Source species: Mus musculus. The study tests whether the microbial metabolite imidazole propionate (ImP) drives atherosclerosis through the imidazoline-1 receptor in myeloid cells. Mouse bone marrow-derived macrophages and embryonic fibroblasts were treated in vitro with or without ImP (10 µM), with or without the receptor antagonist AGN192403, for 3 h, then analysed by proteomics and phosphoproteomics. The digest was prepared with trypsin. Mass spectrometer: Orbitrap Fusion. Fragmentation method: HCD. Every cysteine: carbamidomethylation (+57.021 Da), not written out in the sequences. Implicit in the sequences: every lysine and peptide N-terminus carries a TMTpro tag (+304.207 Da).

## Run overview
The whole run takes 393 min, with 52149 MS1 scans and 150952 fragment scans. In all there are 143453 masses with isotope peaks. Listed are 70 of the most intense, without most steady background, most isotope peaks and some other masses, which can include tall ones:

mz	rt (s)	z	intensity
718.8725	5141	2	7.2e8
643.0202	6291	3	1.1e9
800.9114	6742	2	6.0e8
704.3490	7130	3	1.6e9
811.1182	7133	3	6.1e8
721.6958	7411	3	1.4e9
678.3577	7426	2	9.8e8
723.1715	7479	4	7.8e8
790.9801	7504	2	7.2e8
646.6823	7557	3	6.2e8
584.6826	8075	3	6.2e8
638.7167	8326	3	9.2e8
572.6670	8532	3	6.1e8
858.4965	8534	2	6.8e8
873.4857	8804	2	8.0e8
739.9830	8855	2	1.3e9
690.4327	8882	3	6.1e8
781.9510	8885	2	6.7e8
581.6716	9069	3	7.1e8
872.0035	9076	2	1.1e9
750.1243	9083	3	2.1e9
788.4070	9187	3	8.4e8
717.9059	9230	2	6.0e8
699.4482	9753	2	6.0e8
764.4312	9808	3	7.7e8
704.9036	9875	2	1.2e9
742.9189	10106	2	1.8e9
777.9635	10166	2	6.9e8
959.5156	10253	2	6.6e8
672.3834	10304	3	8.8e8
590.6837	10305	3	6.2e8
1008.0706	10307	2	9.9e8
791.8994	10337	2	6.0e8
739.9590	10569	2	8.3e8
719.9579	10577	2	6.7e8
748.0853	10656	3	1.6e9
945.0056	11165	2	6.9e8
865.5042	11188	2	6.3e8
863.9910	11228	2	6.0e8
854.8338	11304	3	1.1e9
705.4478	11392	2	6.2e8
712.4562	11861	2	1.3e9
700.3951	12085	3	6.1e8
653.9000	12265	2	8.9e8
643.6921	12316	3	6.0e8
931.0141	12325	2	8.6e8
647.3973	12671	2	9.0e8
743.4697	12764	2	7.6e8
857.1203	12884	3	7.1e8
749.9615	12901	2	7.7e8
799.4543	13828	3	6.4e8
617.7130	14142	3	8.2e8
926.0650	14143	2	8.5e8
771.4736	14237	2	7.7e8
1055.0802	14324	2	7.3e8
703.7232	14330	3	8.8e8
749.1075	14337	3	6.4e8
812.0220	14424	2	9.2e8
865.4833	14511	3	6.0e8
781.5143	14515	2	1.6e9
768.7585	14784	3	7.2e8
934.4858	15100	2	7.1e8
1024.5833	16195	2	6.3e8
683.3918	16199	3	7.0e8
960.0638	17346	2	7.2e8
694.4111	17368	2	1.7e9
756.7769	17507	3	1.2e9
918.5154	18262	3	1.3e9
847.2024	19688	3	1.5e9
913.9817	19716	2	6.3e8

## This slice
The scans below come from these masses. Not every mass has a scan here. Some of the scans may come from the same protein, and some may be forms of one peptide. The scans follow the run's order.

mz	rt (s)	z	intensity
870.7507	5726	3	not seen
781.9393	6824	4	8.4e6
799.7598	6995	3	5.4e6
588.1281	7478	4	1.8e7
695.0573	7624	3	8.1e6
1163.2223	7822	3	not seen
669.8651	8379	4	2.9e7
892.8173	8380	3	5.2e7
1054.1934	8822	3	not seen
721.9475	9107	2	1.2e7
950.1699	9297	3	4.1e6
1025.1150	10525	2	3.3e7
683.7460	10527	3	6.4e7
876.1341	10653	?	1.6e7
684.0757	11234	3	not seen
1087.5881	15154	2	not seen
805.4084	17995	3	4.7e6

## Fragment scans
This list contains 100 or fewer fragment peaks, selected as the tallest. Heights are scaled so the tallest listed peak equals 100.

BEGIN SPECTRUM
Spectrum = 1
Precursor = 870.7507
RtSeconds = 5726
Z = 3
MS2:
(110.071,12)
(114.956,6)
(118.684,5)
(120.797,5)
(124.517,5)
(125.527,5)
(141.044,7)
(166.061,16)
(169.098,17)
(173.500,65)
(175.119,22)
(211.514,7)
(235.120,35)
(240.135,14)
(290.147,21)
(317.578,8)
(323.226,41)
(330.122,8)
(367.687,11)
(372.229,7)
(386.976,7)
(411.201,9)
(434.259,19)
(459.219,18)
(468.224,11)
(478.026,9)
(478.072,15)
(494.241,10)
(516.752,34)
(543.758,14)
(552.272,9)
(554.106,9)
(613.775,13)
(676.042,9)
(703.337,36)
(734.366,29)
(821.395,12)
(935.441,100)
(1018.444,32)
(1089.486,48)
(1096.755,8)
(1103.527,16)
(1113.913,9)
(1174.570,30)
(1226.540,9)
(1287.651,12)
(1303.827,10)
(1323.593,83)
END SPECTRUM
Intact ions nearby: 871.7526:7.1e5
Suggested sequence: unknown

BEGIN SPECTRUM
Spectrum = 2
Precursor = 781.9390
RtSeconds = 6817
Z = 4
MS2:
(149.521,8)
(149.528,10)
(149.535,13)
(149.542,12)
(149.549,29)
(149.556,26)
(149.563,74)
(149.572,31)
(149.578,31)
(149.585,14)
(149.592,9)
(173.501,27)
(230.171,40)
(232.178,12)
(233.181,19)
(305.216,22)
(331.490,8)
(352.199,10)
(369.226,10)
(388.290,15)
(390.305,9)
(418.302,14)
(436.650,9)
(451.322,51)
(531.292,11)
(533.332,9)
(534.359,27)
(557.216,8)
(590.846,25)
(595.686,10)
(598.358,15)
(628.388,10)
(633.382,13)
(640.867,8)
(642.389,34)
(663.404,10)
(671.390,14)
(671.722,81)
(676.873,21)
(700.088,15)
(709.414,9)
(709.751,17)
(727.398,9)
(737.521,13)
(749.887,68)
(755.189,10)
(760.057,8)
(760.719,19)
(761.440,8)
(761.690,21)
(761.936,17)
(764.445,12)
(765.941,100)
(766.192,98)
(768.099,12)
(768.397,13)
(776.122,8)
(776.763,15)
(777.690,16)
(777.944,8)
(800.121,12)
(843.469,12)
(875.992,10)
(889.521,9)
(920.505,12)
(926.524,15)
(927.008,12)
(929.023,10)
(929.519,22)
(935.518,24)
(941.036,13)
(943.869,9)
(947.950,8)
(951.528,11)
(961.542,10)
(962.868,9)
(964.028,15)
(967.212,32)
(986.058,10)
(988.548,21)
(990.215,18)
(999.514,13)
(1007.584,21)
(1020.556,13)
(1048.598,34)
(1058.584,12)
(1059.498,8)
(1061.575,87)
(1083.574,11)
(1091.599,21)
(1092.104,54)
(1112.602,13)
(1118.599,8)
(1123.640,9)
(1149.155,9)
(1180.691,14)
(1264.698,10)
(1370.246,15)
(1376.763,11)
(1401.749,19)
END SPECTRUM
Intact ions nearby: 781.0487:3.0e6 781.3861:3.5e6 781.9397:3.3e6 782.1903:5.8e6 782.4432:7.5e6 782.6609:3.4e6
Suggested sequence: KGAAEDGDKLDIGNTEM(+15.99)K 99%
From: B-cell receptor-associated protein 31 (Bcap31, Q61335)
Ion assignments:
- 451.322: y1
- 598.358: y2
- 727.398: y3
- 999.514: y6
- 1112.602: y7
- 737.521: b1
- 533.332: b5^2
- 1180.691: b6
- 590.846: b6^2
- 676.873: b8^2
- 595.686: b9^3
- 633.382: b10^3
- 671.722: b11^3
- 709.414: b12^3
- 1149.155: b14^2
- 800.121: b15^3
- 534.359: y2-CH4SO
- 663.404: y3-CH4SO
- 1048.598: y7-CH4SO
- 935.518: y11-H2O^2
- 964.028: y12-H2O^2
- 765.941: precursor-CH4SO^4
- 777.690: precursor-NH3^4
- 305.216: whole tag
- 709.751: b12^3 isotope
- 766.192: precursor-CH4SO^4 isotope
- 777.944: precursor-NH3^4 isotope

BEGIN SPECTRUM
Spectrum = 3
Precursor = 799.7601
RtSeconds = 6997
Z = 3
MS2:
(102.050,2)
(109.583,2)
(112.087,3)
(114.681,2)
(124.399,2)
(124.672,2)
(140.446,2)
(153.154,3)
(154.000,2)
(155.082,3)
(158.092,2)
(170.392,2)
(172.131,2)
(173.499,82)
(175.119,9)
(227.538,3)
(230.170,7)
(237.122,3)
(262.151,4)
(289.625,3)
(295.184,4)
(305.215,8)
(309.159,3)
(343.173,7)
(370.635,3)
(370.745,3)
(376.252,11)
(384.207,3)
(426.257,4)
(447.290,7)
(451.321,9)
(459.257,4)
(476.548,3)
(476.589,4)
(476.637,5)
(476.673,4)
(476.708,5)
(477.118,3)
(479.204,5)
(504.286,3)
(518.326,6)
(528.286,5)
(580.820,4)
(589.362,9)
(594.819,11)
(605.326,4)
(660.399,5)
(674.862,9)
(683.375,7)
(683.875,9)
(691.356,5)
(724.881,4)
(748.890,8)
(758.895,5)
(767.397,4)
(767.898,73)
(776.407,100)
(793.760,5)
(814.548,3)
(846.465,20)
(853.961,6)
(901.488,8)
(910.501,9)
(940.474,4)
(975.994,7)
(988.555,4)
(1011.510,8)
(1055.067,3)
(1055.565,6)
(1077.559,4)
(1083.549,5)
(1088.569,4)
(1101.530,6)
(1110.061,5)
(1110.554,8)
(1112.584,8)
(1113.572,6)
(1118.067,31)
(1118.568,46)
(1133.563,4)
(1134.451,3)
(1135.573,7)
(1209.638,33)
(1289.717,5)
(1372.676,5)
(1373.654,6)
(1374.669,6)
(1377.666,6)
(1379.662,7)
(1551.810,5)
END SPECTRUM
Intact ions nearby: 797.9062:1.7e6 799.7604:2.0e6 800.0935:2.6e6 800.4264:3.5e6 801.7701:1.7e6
Suggested sequence: AAAAAADGERPGPGPLLVGCSR 99%
From: FMR1 autosomal homolog 2 (Fxr2, A0A991EKZ2)
Ion assignments:
- 175.119: y1
- 262.151: y2
- 479.204: y4
- 691.356: y6
- 901.488: y8
- 1055.565: y10
- 528.286: y10^2
- 1112.584: y11
- 1209.638: y12
- 605.326: y12^2
- 683.375: y13^2
- 1551.810: y15
- 776.407: y15^2
- 940.474: y19^2
- 975.994: y20^2
- 1011.510: y21^2
- 376.252: b1
- 447.290: b2
- 518.326: b3
- 589.362: b4
- 660.399: b5
- 846.465: b7
- 594.819: b10^2
- 748.890: b14^2
- 853.961: b16^2
- 910.501: b17^2
- 988.555: b19^2
- 158.092: y1-NH3
- 674.862: y13-NH3^2
- 767.397: y15-H2O^2
- 767.898: y15-NH3^2
- 793.760: precursor-H2O^3
- 155.082: int PG
- 343.173: int GER
- 112.087: R-NH3 immonium
- 305.215: whole tag
- 683.875: y13^2 isotope

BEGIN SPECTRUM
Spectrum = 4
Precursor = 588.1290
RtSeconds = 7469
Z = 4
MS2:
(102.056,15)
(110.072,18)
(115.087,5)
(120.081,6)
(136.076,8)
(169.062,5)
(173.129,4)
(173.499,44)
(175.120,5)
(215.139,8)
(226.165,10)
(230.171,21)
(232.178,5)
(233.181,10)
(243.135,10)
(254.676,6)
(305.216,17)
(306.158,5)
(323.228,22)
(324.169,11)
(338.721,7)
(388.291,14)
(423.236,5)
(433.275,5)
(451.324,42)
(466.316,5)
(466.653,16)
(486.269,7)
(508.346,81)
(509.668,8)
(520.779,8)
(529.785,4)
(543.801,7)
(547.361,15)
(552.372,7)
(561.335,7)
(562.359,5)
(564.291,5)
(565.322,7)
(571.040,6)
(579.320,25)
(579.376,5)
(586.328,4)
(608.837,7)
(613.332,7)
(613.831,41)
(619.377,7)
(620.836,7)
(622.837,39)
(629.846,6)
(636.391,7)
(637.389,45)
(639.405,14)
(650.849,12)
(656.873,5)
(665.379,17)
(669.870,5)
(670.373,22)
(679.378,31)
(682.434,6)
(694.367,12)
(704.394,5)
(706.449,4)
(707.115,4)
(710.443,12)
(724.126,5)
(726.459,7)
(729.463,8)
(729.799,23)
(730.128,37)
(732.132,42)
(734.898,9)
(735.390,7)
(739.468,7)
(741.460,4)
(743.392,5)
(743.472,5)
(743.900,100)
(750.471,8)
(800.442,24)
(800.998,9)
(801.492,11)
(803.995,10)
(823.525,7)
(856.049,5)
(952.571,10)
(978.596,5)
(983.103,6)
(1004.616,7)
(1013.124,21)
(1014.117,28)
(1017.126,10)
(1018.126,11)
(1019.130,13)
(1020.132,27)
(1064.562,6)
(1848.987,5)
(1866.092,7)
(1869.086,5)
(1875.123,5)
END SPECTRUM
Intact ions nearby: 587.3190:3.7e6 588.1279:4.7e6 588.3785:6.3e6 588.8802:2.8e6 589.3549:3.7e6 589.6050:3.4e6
Suggested sequence: KLKDELASTK 90%
From: B-cell receptor-associated protein 31 (Bcap31, Q61335)
Ion assignments:
- 451.324: y1
- 226.165: y1^2
- 552.372: y2
- 639.405: y3
- 710.443: y4
- 823.525: y5
- 952.571: y6
- 466.653: b4^3
- 509.668: b5^3
- 547.361: b6^3
- 856.049: b7^2
- 571.040: b7^3
- 102.056: E immonium
- 305.216: whole tag

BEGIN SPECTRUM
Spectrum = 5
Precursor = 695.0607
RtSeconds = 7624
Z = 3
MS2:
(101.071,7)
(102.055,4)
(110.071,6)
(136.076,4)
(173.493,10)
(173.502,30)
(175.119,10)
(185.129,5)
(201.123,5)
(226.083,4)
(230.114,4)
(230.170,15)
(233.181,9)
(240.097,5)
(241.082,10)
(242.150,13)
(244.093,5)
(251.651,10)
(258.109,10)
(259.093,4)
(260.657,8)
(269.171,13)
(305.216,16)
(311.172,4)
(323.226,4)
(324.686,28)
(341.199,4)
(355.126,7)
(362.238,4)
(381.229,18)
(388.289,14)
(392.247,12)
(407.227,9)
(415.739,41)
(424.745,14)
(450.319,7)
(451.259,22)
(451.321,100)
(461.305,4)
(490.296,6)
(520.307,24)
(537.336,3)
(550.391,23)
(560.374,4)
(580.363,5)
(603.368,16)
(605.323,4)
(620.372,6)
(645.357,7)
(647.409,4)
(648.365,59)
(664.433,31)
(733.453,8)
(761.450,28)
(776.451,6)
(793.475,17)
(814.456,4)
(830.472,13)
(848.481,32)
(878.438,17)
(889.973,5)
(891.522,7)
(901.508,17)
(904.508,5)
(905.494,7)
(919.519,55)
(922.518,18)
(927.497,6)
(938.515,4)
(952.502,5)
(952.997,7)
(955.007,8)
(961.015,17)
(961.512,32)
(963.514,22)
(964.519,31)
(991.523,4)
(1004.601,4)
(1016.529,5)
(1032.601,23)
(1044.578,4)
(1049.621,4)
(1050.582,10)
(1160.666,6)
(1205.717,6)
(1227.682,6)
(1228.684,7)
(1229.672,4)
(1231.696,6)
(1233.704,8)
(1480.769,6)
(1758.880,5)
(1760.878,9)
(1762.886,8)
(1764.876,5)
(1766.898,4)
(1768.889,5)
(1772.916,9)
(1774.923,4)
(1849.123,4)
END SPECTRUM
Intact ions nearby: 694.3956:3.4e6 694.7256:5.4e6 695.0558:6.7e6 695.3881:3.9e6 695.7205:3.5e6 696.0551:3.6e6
Suggested sequence: SQQLSALQEENVK at M+1 90%
From: CAP-Gly domain-containing linker protein 1 (Clip1, Q922J3)
Ion assignments:
- 451.321: y1
- 550.391: y2
- 664.433: y3
- 793.475: y4
- 922.518: y5
- 1050.582: y6
- 392.247: b1
- 520.307: b2
- 648.365: b3
- 761.450: b4
- 848.481: b5
- 919.519: b6
- 1032.601: b7
- 1160.666: b8
- 647.409: y3-NH3
- 776.451: y4-NH3
- 904.508: y5-H2O
- 905.494: y5-NH3
- 830.472: b5-H2O
- 901.508: b6-H2O
- 620.372: a3
- 733.453: a4
- 891.522: a6
- 185.129: int AL
- 201.123: int LS
- 226.083: int EN-H2O
- 230.114: int QE-CO
- 240.097: int QE-H2O
- 241.082: int EE-H2O
- 242.150: int QL
- 244.093: int EN
- 258.109: int QE
- 259.093: int EE
- 101.071: Q immonium
- 102.055: E immonium
- 305.216: whole tag

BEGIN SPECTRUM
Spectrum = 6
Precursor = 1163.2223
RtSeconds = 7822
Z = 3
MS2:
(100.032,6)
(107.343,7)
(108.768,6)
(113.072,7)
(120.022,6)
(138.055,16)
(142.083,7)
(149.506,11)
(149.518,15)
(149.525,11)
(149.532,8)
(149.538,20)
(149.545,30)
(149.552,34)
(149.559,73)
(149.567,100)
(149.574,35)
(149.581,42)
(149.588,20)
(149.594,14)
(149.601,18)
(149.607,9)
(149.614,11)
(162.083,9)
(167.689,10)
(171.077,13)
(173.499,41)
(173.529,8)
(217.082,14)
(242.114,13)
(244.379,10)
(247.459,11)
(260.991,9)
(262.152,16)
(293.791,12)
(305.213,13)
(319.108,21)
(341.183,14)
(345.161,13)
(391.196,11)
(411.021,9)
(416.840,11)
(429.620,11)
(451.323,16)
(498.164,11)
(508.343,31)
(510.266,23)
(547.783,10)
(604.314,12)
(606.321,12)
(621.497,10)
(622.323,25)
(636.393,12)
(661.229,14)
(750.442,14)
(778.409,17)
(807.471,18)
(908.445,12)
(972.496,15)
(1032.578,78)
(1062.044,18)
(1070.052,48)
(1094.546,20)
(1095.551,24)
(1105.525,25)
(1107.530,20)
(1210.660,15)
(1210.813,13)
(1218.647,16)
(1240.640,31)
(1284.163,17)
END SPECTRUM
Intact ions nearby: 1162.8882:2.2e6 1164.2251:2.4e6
Suggested sequence: MADVGTSAGISEADGAAAQTSADGSQTQNVESR at M+1 60% or something else 40%
From: Melanoma-associated antigen D1 (Maged1, Q9QYH6), if the peptide is right
Ion assignments:
- 262.152: y2
- 391.196: y3
- 604.314: y5
- 1105.525: y10
- 622.323: b3
- 778.409: b5
- 1094.546: b9
- 305.213: whole tag
- 1095.551: b9 isotope

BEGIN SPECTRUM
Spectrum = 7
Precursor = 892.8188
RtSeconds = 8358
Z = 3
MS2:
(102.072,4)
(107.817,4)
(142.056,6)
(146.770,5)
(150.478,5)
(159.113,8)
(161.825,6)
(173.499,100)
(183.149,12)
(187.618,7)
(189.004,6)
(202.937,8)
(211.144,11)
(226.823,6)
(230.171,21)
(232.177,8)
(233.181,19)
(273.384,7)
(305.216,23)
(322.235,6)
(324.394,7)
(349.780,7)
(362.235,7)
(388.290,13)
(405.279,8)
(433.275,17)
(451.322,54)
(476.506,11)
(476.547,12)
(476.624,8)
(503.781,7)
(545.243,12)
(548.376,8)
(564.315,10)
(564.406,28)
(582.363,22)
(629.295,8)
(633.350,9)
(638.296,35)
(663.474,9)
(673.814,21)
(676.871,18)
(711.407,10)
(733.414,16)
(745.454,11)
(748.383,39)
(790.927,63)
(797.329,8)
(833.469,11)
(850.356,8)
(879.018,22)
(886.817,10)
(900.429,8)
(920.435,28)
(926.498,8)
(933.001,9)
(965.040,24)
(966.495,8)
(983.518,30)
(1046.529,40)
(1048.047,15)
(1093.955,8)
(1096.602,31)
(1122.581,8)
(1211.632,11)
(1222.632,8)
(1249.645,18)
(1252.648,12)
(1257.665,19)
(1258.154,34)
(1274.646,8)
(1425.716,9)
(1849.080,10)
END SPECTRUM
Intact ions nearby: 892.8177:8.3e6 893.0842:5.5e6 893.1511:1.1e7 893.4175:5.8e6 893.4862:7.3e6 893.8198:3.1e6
Suggested sequence: GAAEDGDKLDIGNTEMK 99%
From: B-cell receptor-associated protein 31 (Bcap31, Q61335)
Ion assignments:
- 451.322: y1
- 582.363: y2
- 711.407: y3
- 926.498: y5
- 983.518: y6
- 1096.602: y7
- 1211.632: y8
- 879.018: y10^2
- 965.040: y12^2
- 362.235: b1
- 433.275: b2
- 633.350: b4
- 748.383: b5
- 920.435: b7
- 676.871: b8^2
- 733.414: b9^2
- 790.927: b10^2
- 933.001: b13^2
- 1048.047: b15^2
- 966.495: y6-NH3
- 405.279: a2
- 886.817: precursor-H2O^3
- 305.216: whole tag

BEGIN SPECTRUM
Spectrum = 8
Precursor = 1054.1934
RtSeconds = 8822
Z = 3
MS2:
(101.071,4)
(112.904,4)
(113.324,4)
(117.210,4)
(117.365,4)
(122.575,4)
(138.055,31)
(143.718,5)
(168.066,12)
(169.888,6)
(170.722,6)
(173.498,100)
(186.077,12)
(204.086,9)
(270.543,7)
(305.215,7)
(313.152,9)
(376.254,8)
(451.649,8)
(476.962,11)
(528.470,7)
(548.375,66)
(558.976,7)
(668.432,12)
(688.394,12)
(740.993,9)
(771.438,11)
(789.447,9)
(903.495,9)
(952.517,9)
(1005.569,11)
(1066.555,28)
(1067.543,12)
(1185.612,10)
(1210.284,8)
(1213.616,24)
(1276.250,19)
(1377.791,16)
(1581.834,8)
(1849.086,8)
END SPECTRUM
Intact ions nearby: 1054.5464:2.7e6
Suggested sequence: AGPGTTYNFPQSPSANEMTNNQPK at M+1 70% or AGPGTTYNFPQSPSAN(+0.98)EMTNNQPK 15% or something else 15%
Deamidation and a 13C precursor both add about 1 Da.
From: Melanoma-associated antigen D1 (Maged1, Q9QYH6)
Ion assignments under the best match:
- 548.375: y2
- 1005.569: y6
- 376.254: b1
- 688.394: b5
- 789.447: b6
- 952.517: b7
- 1066.555: b8
- 1213.616: b9
- 771.438: b6-H2O
- 313.152: int PQS
- 101.071: Q immonium
- 305.215: whole tag

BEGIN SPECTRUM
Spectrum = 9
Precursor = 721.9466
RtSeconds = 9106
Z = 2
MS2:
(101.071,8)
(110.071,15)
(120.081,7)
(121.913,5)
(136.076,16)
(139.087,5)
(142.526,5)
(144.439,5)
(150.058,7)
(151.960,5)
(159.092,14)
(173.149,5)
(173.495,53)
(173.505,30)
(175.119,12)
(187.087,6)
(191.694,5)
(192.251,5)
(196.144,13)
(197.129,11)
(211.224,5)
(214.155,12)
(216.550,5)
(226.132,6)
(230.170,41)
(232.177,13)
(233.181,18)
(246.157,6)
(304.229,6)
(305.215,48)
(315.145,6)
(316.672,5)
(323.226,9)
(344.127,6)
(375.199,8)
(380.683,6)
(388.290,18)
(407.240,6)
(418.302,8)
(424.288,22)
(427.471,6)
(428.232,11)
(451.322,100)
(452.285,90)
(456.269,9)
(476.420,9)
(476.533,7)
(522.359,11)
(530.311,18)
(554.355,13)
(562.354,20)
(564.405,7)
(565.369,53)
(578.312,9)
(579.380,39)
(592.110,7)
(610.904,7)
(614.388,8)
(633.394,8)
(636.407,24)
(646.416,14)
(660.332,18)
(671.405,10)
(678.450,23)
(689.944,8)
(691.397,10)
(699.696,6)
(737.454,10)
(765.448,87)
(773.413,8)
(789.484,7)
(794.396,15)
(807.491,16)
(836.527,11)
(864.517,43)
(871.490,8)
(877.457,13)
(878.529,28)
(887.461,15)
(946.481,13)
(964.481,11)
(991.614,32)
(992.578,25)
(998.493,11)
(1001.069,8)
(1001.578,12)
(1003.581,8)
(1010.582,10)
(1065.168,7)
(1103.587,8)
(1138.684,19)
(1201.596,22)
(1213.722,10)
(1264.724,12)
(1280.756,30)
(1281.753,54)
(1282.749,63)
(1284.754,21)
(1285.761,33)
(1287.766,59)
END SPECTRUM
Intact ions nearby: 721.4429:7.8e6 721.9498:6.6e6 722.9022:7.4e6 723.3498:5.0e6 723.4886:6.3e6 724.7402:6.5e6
Suggested sequence: FIAEVQK 99%
From: Melanoma-associated antigen D1 (Maged1, Q9QYH6)
Ion assignments:
- 451.322: y1
- 579.380: y2
- 678.450: y3
- 807.491: y4
- 878.529: y5
- 991.614: y6
- 452.285: b1
- 565.369: b2
- 636.407: b3
- 765.448: b4
- 864.517: b5
- 992.578: b6
- 562.354: y2-NH3
- 789.484: y4-H2O
- 424.288: a1
- 737.454: a4
- 836.527: a5
- 101.071: Q immonium
- 120.081: F immonium
- 305.215: whole tag

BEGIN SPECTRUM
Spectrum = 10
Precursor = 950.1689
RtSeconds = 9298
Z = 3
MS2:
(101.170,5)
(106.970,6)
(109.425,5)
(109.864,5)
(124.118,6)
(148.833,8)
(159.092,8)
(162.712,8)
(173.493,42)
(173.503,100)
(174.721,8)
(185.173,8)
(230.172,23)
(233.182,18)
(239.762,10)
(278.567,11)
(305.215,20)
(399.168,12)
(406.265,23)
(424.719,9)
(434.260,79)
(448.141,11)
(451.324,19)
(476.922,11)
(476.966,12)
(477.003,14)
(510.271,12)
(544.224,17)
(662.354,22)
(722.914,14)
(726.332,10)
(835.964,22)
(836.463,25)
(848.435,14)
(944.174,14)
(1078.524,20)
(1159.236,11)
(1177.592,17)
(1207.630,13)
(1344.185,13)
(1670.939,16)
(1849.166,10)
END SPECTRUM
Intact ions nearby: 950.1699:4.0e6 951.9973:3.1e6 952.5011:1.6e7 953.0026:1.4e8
Suggested sequence: EPMWETVPEEKEESKS at M+1 90%
From: Small ribosomal subunit protein uS10m (Mrps10, G5E8U5)
Ion assignments:
- 722.914: y7^2
- 835.964: y9^2
- 1207.630: y15^2
- 434.260: b1
- 662.354: b3
- 848.435: b4
- 1078.524: b6
- 1177.592: b7
- 406.265: a1
- 944.174: precursor-NH3^3
- 544.224: int PMWE
- 159.092: W immonium
- 305.215: whole tag
- 836.463: y9^2 isotope

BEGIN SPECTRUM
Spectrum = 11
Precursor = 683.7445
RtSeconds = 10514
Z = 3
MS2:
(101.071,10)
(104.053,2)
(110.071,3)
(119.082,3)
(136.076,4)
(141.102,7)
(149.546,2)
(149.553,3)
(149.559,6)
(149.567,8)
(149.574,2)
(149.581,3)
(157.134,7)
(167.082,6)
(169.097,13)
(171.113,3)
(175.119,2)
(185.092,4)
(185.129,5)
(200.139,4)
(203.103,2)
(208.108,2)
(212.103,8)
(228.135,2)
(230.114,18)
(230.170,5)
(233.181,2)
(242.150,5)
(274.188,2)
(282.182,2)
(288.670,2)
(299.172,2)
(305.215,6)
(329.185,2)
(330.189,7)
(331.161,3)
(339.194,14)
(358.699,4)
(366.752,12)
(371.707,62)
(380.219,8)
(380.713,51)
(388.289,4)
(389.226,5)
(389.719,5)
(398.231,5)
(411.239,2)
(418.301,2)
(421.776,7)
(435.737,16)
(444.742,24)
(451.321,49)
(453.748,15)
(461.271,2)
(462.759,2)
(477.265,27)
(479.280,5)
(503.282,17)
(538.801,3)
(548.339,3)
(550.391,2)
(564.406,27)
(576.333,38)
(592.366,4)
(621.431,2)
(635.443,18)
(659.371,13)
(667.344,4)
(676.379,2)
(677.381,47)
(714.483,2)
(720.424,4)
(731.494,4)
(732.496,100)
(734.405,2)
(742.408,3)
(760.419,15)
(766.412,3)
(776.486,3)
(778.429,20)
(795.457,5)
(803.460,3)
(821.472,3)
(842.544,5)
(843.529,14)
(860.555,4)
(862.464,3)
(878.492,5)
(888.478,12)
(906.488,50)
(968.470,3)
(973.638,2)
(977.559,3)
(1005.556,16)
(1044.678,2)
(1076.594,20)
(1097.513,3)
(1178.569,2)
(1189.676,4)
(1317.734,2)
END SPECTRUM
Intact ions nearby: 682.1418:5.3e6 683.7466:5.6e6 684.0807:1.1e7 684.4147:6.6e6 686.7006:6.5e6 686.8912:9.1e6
Suggested sequence: GDVTTQVALQPALK 99%
From: Superoxide dismutase [Mn], mitochondrial (Sod2, P09671)
Ion assignments:
- 451.321: y1
- 564.406: y2
- 635.443: y3
- 732.496: y4
- 366.752: y4^2
- 860.555: y5
- 973.638: y6
- 1044.678: y7
- 477.265: b2
- 576.333: b3
- 677.381: b4
- 778.429: b5
- 906.488: b6
- 1005.556: b7
- 1076.594: b8
- 1189.676: b9
- 1317.734: b10
- 714.483: y4-H2O
- 843.529: y5-NH3
- 659.371: b4-H2O
- 760.419: b5-H2O
- 888.478: b6-H2O
- 548.339: a3
- 878.492: a6
- 977.559: a7
- 141.102: int PA-CO
- 157.134: int AL-CO
- 169.097: int PA
- 171.113: int VA
- 185.092: int TT-H2O
- 185.129: int AL
- 200.139: int QV-CO
- 203.103: int TT
- 212.103: int TQ-H2O
- 228.135: int QV
- 230.114: int TQ
- 242.150: int LQ
- 282.182: int PAL
- 299.172: int QVA
- 329.185: int TQV
- 331.161: int TTQ
- 101.071: Q immonium
- 305.215: whole tag

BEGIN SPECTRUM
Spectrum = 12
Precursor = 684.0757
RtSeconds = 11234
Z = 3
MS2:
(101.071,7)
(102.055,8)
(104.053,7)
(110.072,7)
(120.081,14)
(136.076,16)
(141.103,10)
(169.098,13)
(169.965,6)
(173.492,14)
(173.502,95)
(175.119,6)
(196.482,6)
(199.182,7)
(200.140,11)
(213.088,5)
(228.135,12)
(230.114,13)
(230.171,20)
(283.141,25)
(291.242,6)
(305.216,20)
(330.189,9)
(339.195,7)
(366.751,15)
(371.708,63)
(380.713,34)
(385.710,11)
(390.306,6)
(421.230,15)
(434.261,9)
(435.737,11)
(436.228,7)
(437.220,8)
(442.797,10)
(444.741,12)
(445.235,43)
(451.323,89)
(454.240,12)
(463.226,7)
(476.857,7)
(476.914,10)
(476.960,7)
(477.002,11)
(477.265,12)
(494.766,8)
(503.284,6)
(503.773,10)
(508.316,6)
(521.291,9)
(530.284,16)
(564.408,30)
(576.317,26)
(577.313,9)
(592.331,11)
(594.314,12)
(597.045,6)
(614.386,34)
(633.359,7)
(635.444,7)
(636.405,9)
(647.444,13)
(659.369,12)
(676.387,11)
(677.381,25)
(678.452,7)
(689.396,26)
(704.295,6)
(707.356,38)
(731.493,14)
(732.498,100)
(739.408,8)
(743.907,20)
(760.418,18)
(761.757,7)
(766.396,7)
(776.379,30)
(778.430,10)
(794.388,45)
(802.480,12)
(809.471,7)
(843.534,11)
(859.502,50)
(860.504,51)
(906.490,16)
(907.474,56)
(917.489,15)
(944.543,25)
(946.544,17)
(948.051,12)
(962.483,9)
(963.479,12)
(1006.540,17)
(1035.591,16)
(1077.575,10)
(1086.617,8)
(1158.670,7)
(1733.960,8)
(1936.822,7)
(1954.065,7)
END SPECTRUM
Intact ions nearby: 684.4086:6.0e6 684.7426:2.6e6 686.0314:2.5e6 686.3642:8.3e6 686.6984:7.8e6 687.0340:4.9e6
Against scan 11, the neutral mass is about 0.99 Da heavier. The peaks in common include that scan's b2, b4, b5, y1, y2, y3, y4 and y4^2. Moved by the same mass: that scan's b6 to 907.474, b7 to 1006.540, b8 to 1077.575.
Suggested sequence: GDVTTQ(+0.98)VALQPALK 99%
From: Superoxide dismutase [Mn], mitochondrial (Sod2, P09671)
Ion assignments:
- 451.323: y1
- 564.408: y2
- 635.444: y3
- 732.498: y4
- 366.751: y4^2
- 477.265: b2
- 677.381: b4
- 778.430: b5
- 907.474: b6
- 1006.540: b7
- 1077.575: b8
- 843.534: y5-NH3
- 659.369: b4-H2O
- 760.418: b5-H2O
- 101.071: Q immonium
- 305.216: whole tag

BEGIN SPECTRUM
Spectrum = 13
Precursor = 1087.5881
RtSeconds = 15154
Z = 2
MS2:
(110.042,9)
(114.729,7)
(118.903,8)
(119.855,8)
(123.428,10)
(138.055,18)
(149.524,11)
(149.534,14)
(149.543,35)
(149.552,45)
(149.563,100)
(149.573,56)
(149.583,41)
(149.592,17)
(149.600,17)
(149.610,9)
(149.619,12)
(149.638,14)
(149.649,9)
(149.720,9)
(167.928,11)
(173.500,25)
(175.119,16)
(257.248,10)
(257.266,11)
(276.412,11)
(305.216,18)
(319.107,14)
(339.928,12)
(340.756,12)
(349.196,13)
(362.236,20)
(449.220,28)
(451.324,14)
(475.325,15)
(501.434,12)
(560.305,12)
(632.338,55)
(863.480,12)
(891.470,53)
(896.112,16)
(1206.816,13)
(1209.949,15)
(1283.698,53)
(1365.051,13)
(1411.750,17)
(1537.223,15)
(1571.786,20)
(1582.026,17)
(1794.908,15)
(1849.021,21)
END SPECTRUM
Suggested sequence: GLQCGAPLNLVDLAGSER 90%
From: Kinesin-like protein KIFC1 (Kifc1, Q9QWT9)
Ion assignments:
- 175.119: y1
- 632.338: y6
- 1283.698: y12
- 1411.750: y14
- 1571.786: y15
- 362.236: b1
- 475.325: b2
- 891.470: b6
- 1794.908: y17-H2O
- 863.480: a6
- 305.216: whole tag

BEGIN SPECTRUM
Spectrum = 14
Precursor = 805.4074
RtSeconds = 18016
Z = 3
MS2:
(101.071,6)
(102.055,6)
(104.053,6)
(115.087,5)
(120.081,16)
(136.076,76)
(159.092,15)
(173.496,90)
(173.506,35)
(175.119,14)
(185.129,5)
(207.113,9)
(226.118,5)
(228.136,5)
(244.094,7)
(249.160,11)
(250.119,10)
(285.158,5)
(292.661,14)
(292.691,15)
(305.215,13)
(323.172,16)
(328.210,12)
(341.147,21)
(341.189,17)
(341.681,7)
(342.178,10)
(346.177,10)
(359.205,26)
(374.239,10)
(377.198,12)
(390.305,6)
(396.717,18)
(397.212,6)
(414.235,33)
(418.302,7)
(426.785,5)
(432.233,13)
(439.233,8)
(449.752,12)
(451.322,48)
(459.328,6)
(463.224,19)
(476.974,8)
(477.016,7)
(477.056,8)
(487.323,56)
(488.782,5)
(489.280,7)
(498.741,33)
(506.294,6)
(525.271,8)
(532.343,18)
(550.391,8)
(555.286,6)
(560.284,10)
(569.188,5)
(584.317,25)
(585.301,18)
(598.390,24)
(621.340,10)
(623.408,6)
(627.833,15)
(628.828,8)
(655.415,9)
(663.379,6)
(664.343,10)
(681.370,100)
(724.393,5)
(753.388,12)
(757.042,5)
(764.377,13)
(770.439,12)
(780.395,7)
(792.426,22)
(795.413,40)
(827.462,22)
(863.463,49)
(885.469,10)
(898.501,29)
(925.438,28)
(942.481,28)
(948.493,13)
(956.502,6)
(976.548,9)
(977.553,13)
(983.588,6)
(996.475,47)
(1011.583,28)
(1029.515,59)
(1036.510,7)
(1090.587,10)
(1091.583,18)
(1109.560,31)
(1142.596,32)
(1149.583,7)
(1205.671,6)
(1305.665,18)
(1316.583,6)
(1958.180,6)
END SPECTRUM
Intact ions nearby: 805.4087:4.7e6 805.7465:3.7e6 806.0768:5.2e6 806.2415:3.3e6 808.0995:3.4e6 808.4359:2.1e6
Suggested sequence: none found
Several fragments fit a peptide of similar m/z: LNMEAINYMAADGDFK (3+, m/z 804.41): y1 451.322, b2 532.343, y2 598.390, b3 663.379, y4 770.439, b4 792.426, b5 863.463, y5 885.469, y6 956.502, b6 976.548, b7 1090.587

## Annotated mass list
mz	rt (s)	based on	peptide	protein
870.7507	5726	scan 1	unknown	-
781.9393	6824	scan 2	KGAAEDGDKLDIGNTEM(+15.99)K	Bcap31
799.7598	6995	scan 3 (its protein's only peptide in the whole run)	AAAAAADGERPGPGPLLVGCSR	Fxr2 (rests on one peptide)
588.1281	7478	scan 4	KLKDELASTK	Bcap31
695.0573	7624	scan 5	SQQLSALQEENVK at M+1	Clip1
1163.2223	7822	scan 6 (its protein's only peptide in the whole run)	MADVGTSAGISEADGAAAQTSADGSQTQNVESR at M+1 (uncertain)	Maged1, if the peptide is right (rests on one peptide)
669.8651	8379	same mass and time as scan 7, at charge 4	GAAEDGDKLDIGNTEMK	Bcap31
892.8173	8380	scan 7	GAAEDGDKLDIGNTEMK	Bcap31
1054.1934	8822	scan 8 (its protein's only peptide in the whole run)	AGPGTTYNFPQSPSANEMTNNQPK at M+1 (uncertain)	Maged1 (rests on one peptide)
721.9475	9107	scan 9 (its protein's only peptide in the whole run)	FIAEVQK	Maged1 (rests on one peptide)
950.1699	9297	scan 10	EPMWETVPEEKEESKS at M+1	Mrps10
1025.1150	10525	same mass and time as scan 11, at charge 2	GDVTTQVALQPALK	Sod2
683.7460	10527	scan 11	GDVTTQVALQPALK	Sod2
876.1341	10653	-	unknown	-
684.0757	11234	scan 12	GDVTTQ(+0.98)VALQPALK	Sod2
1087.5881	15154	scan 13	GLQCGAPLNLVDLAGSER	Kifc1
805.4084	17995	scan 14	unknown	-

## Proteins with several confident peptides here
- Scans 2, 4 and 7: 3 peptides of B-cell receptor-associated protein 31 (Bcap31, Q61335). These scans cover residues 159-176 and 189-198 of its 245 residues.
- Scans 8 and 9: 2 peptides of Melanoma-associated antigen D1 (Maged1, Q9QYH6). These scans cover residues 155-178 and 647-653 of its 775 residues. Scan 6 may belong here too.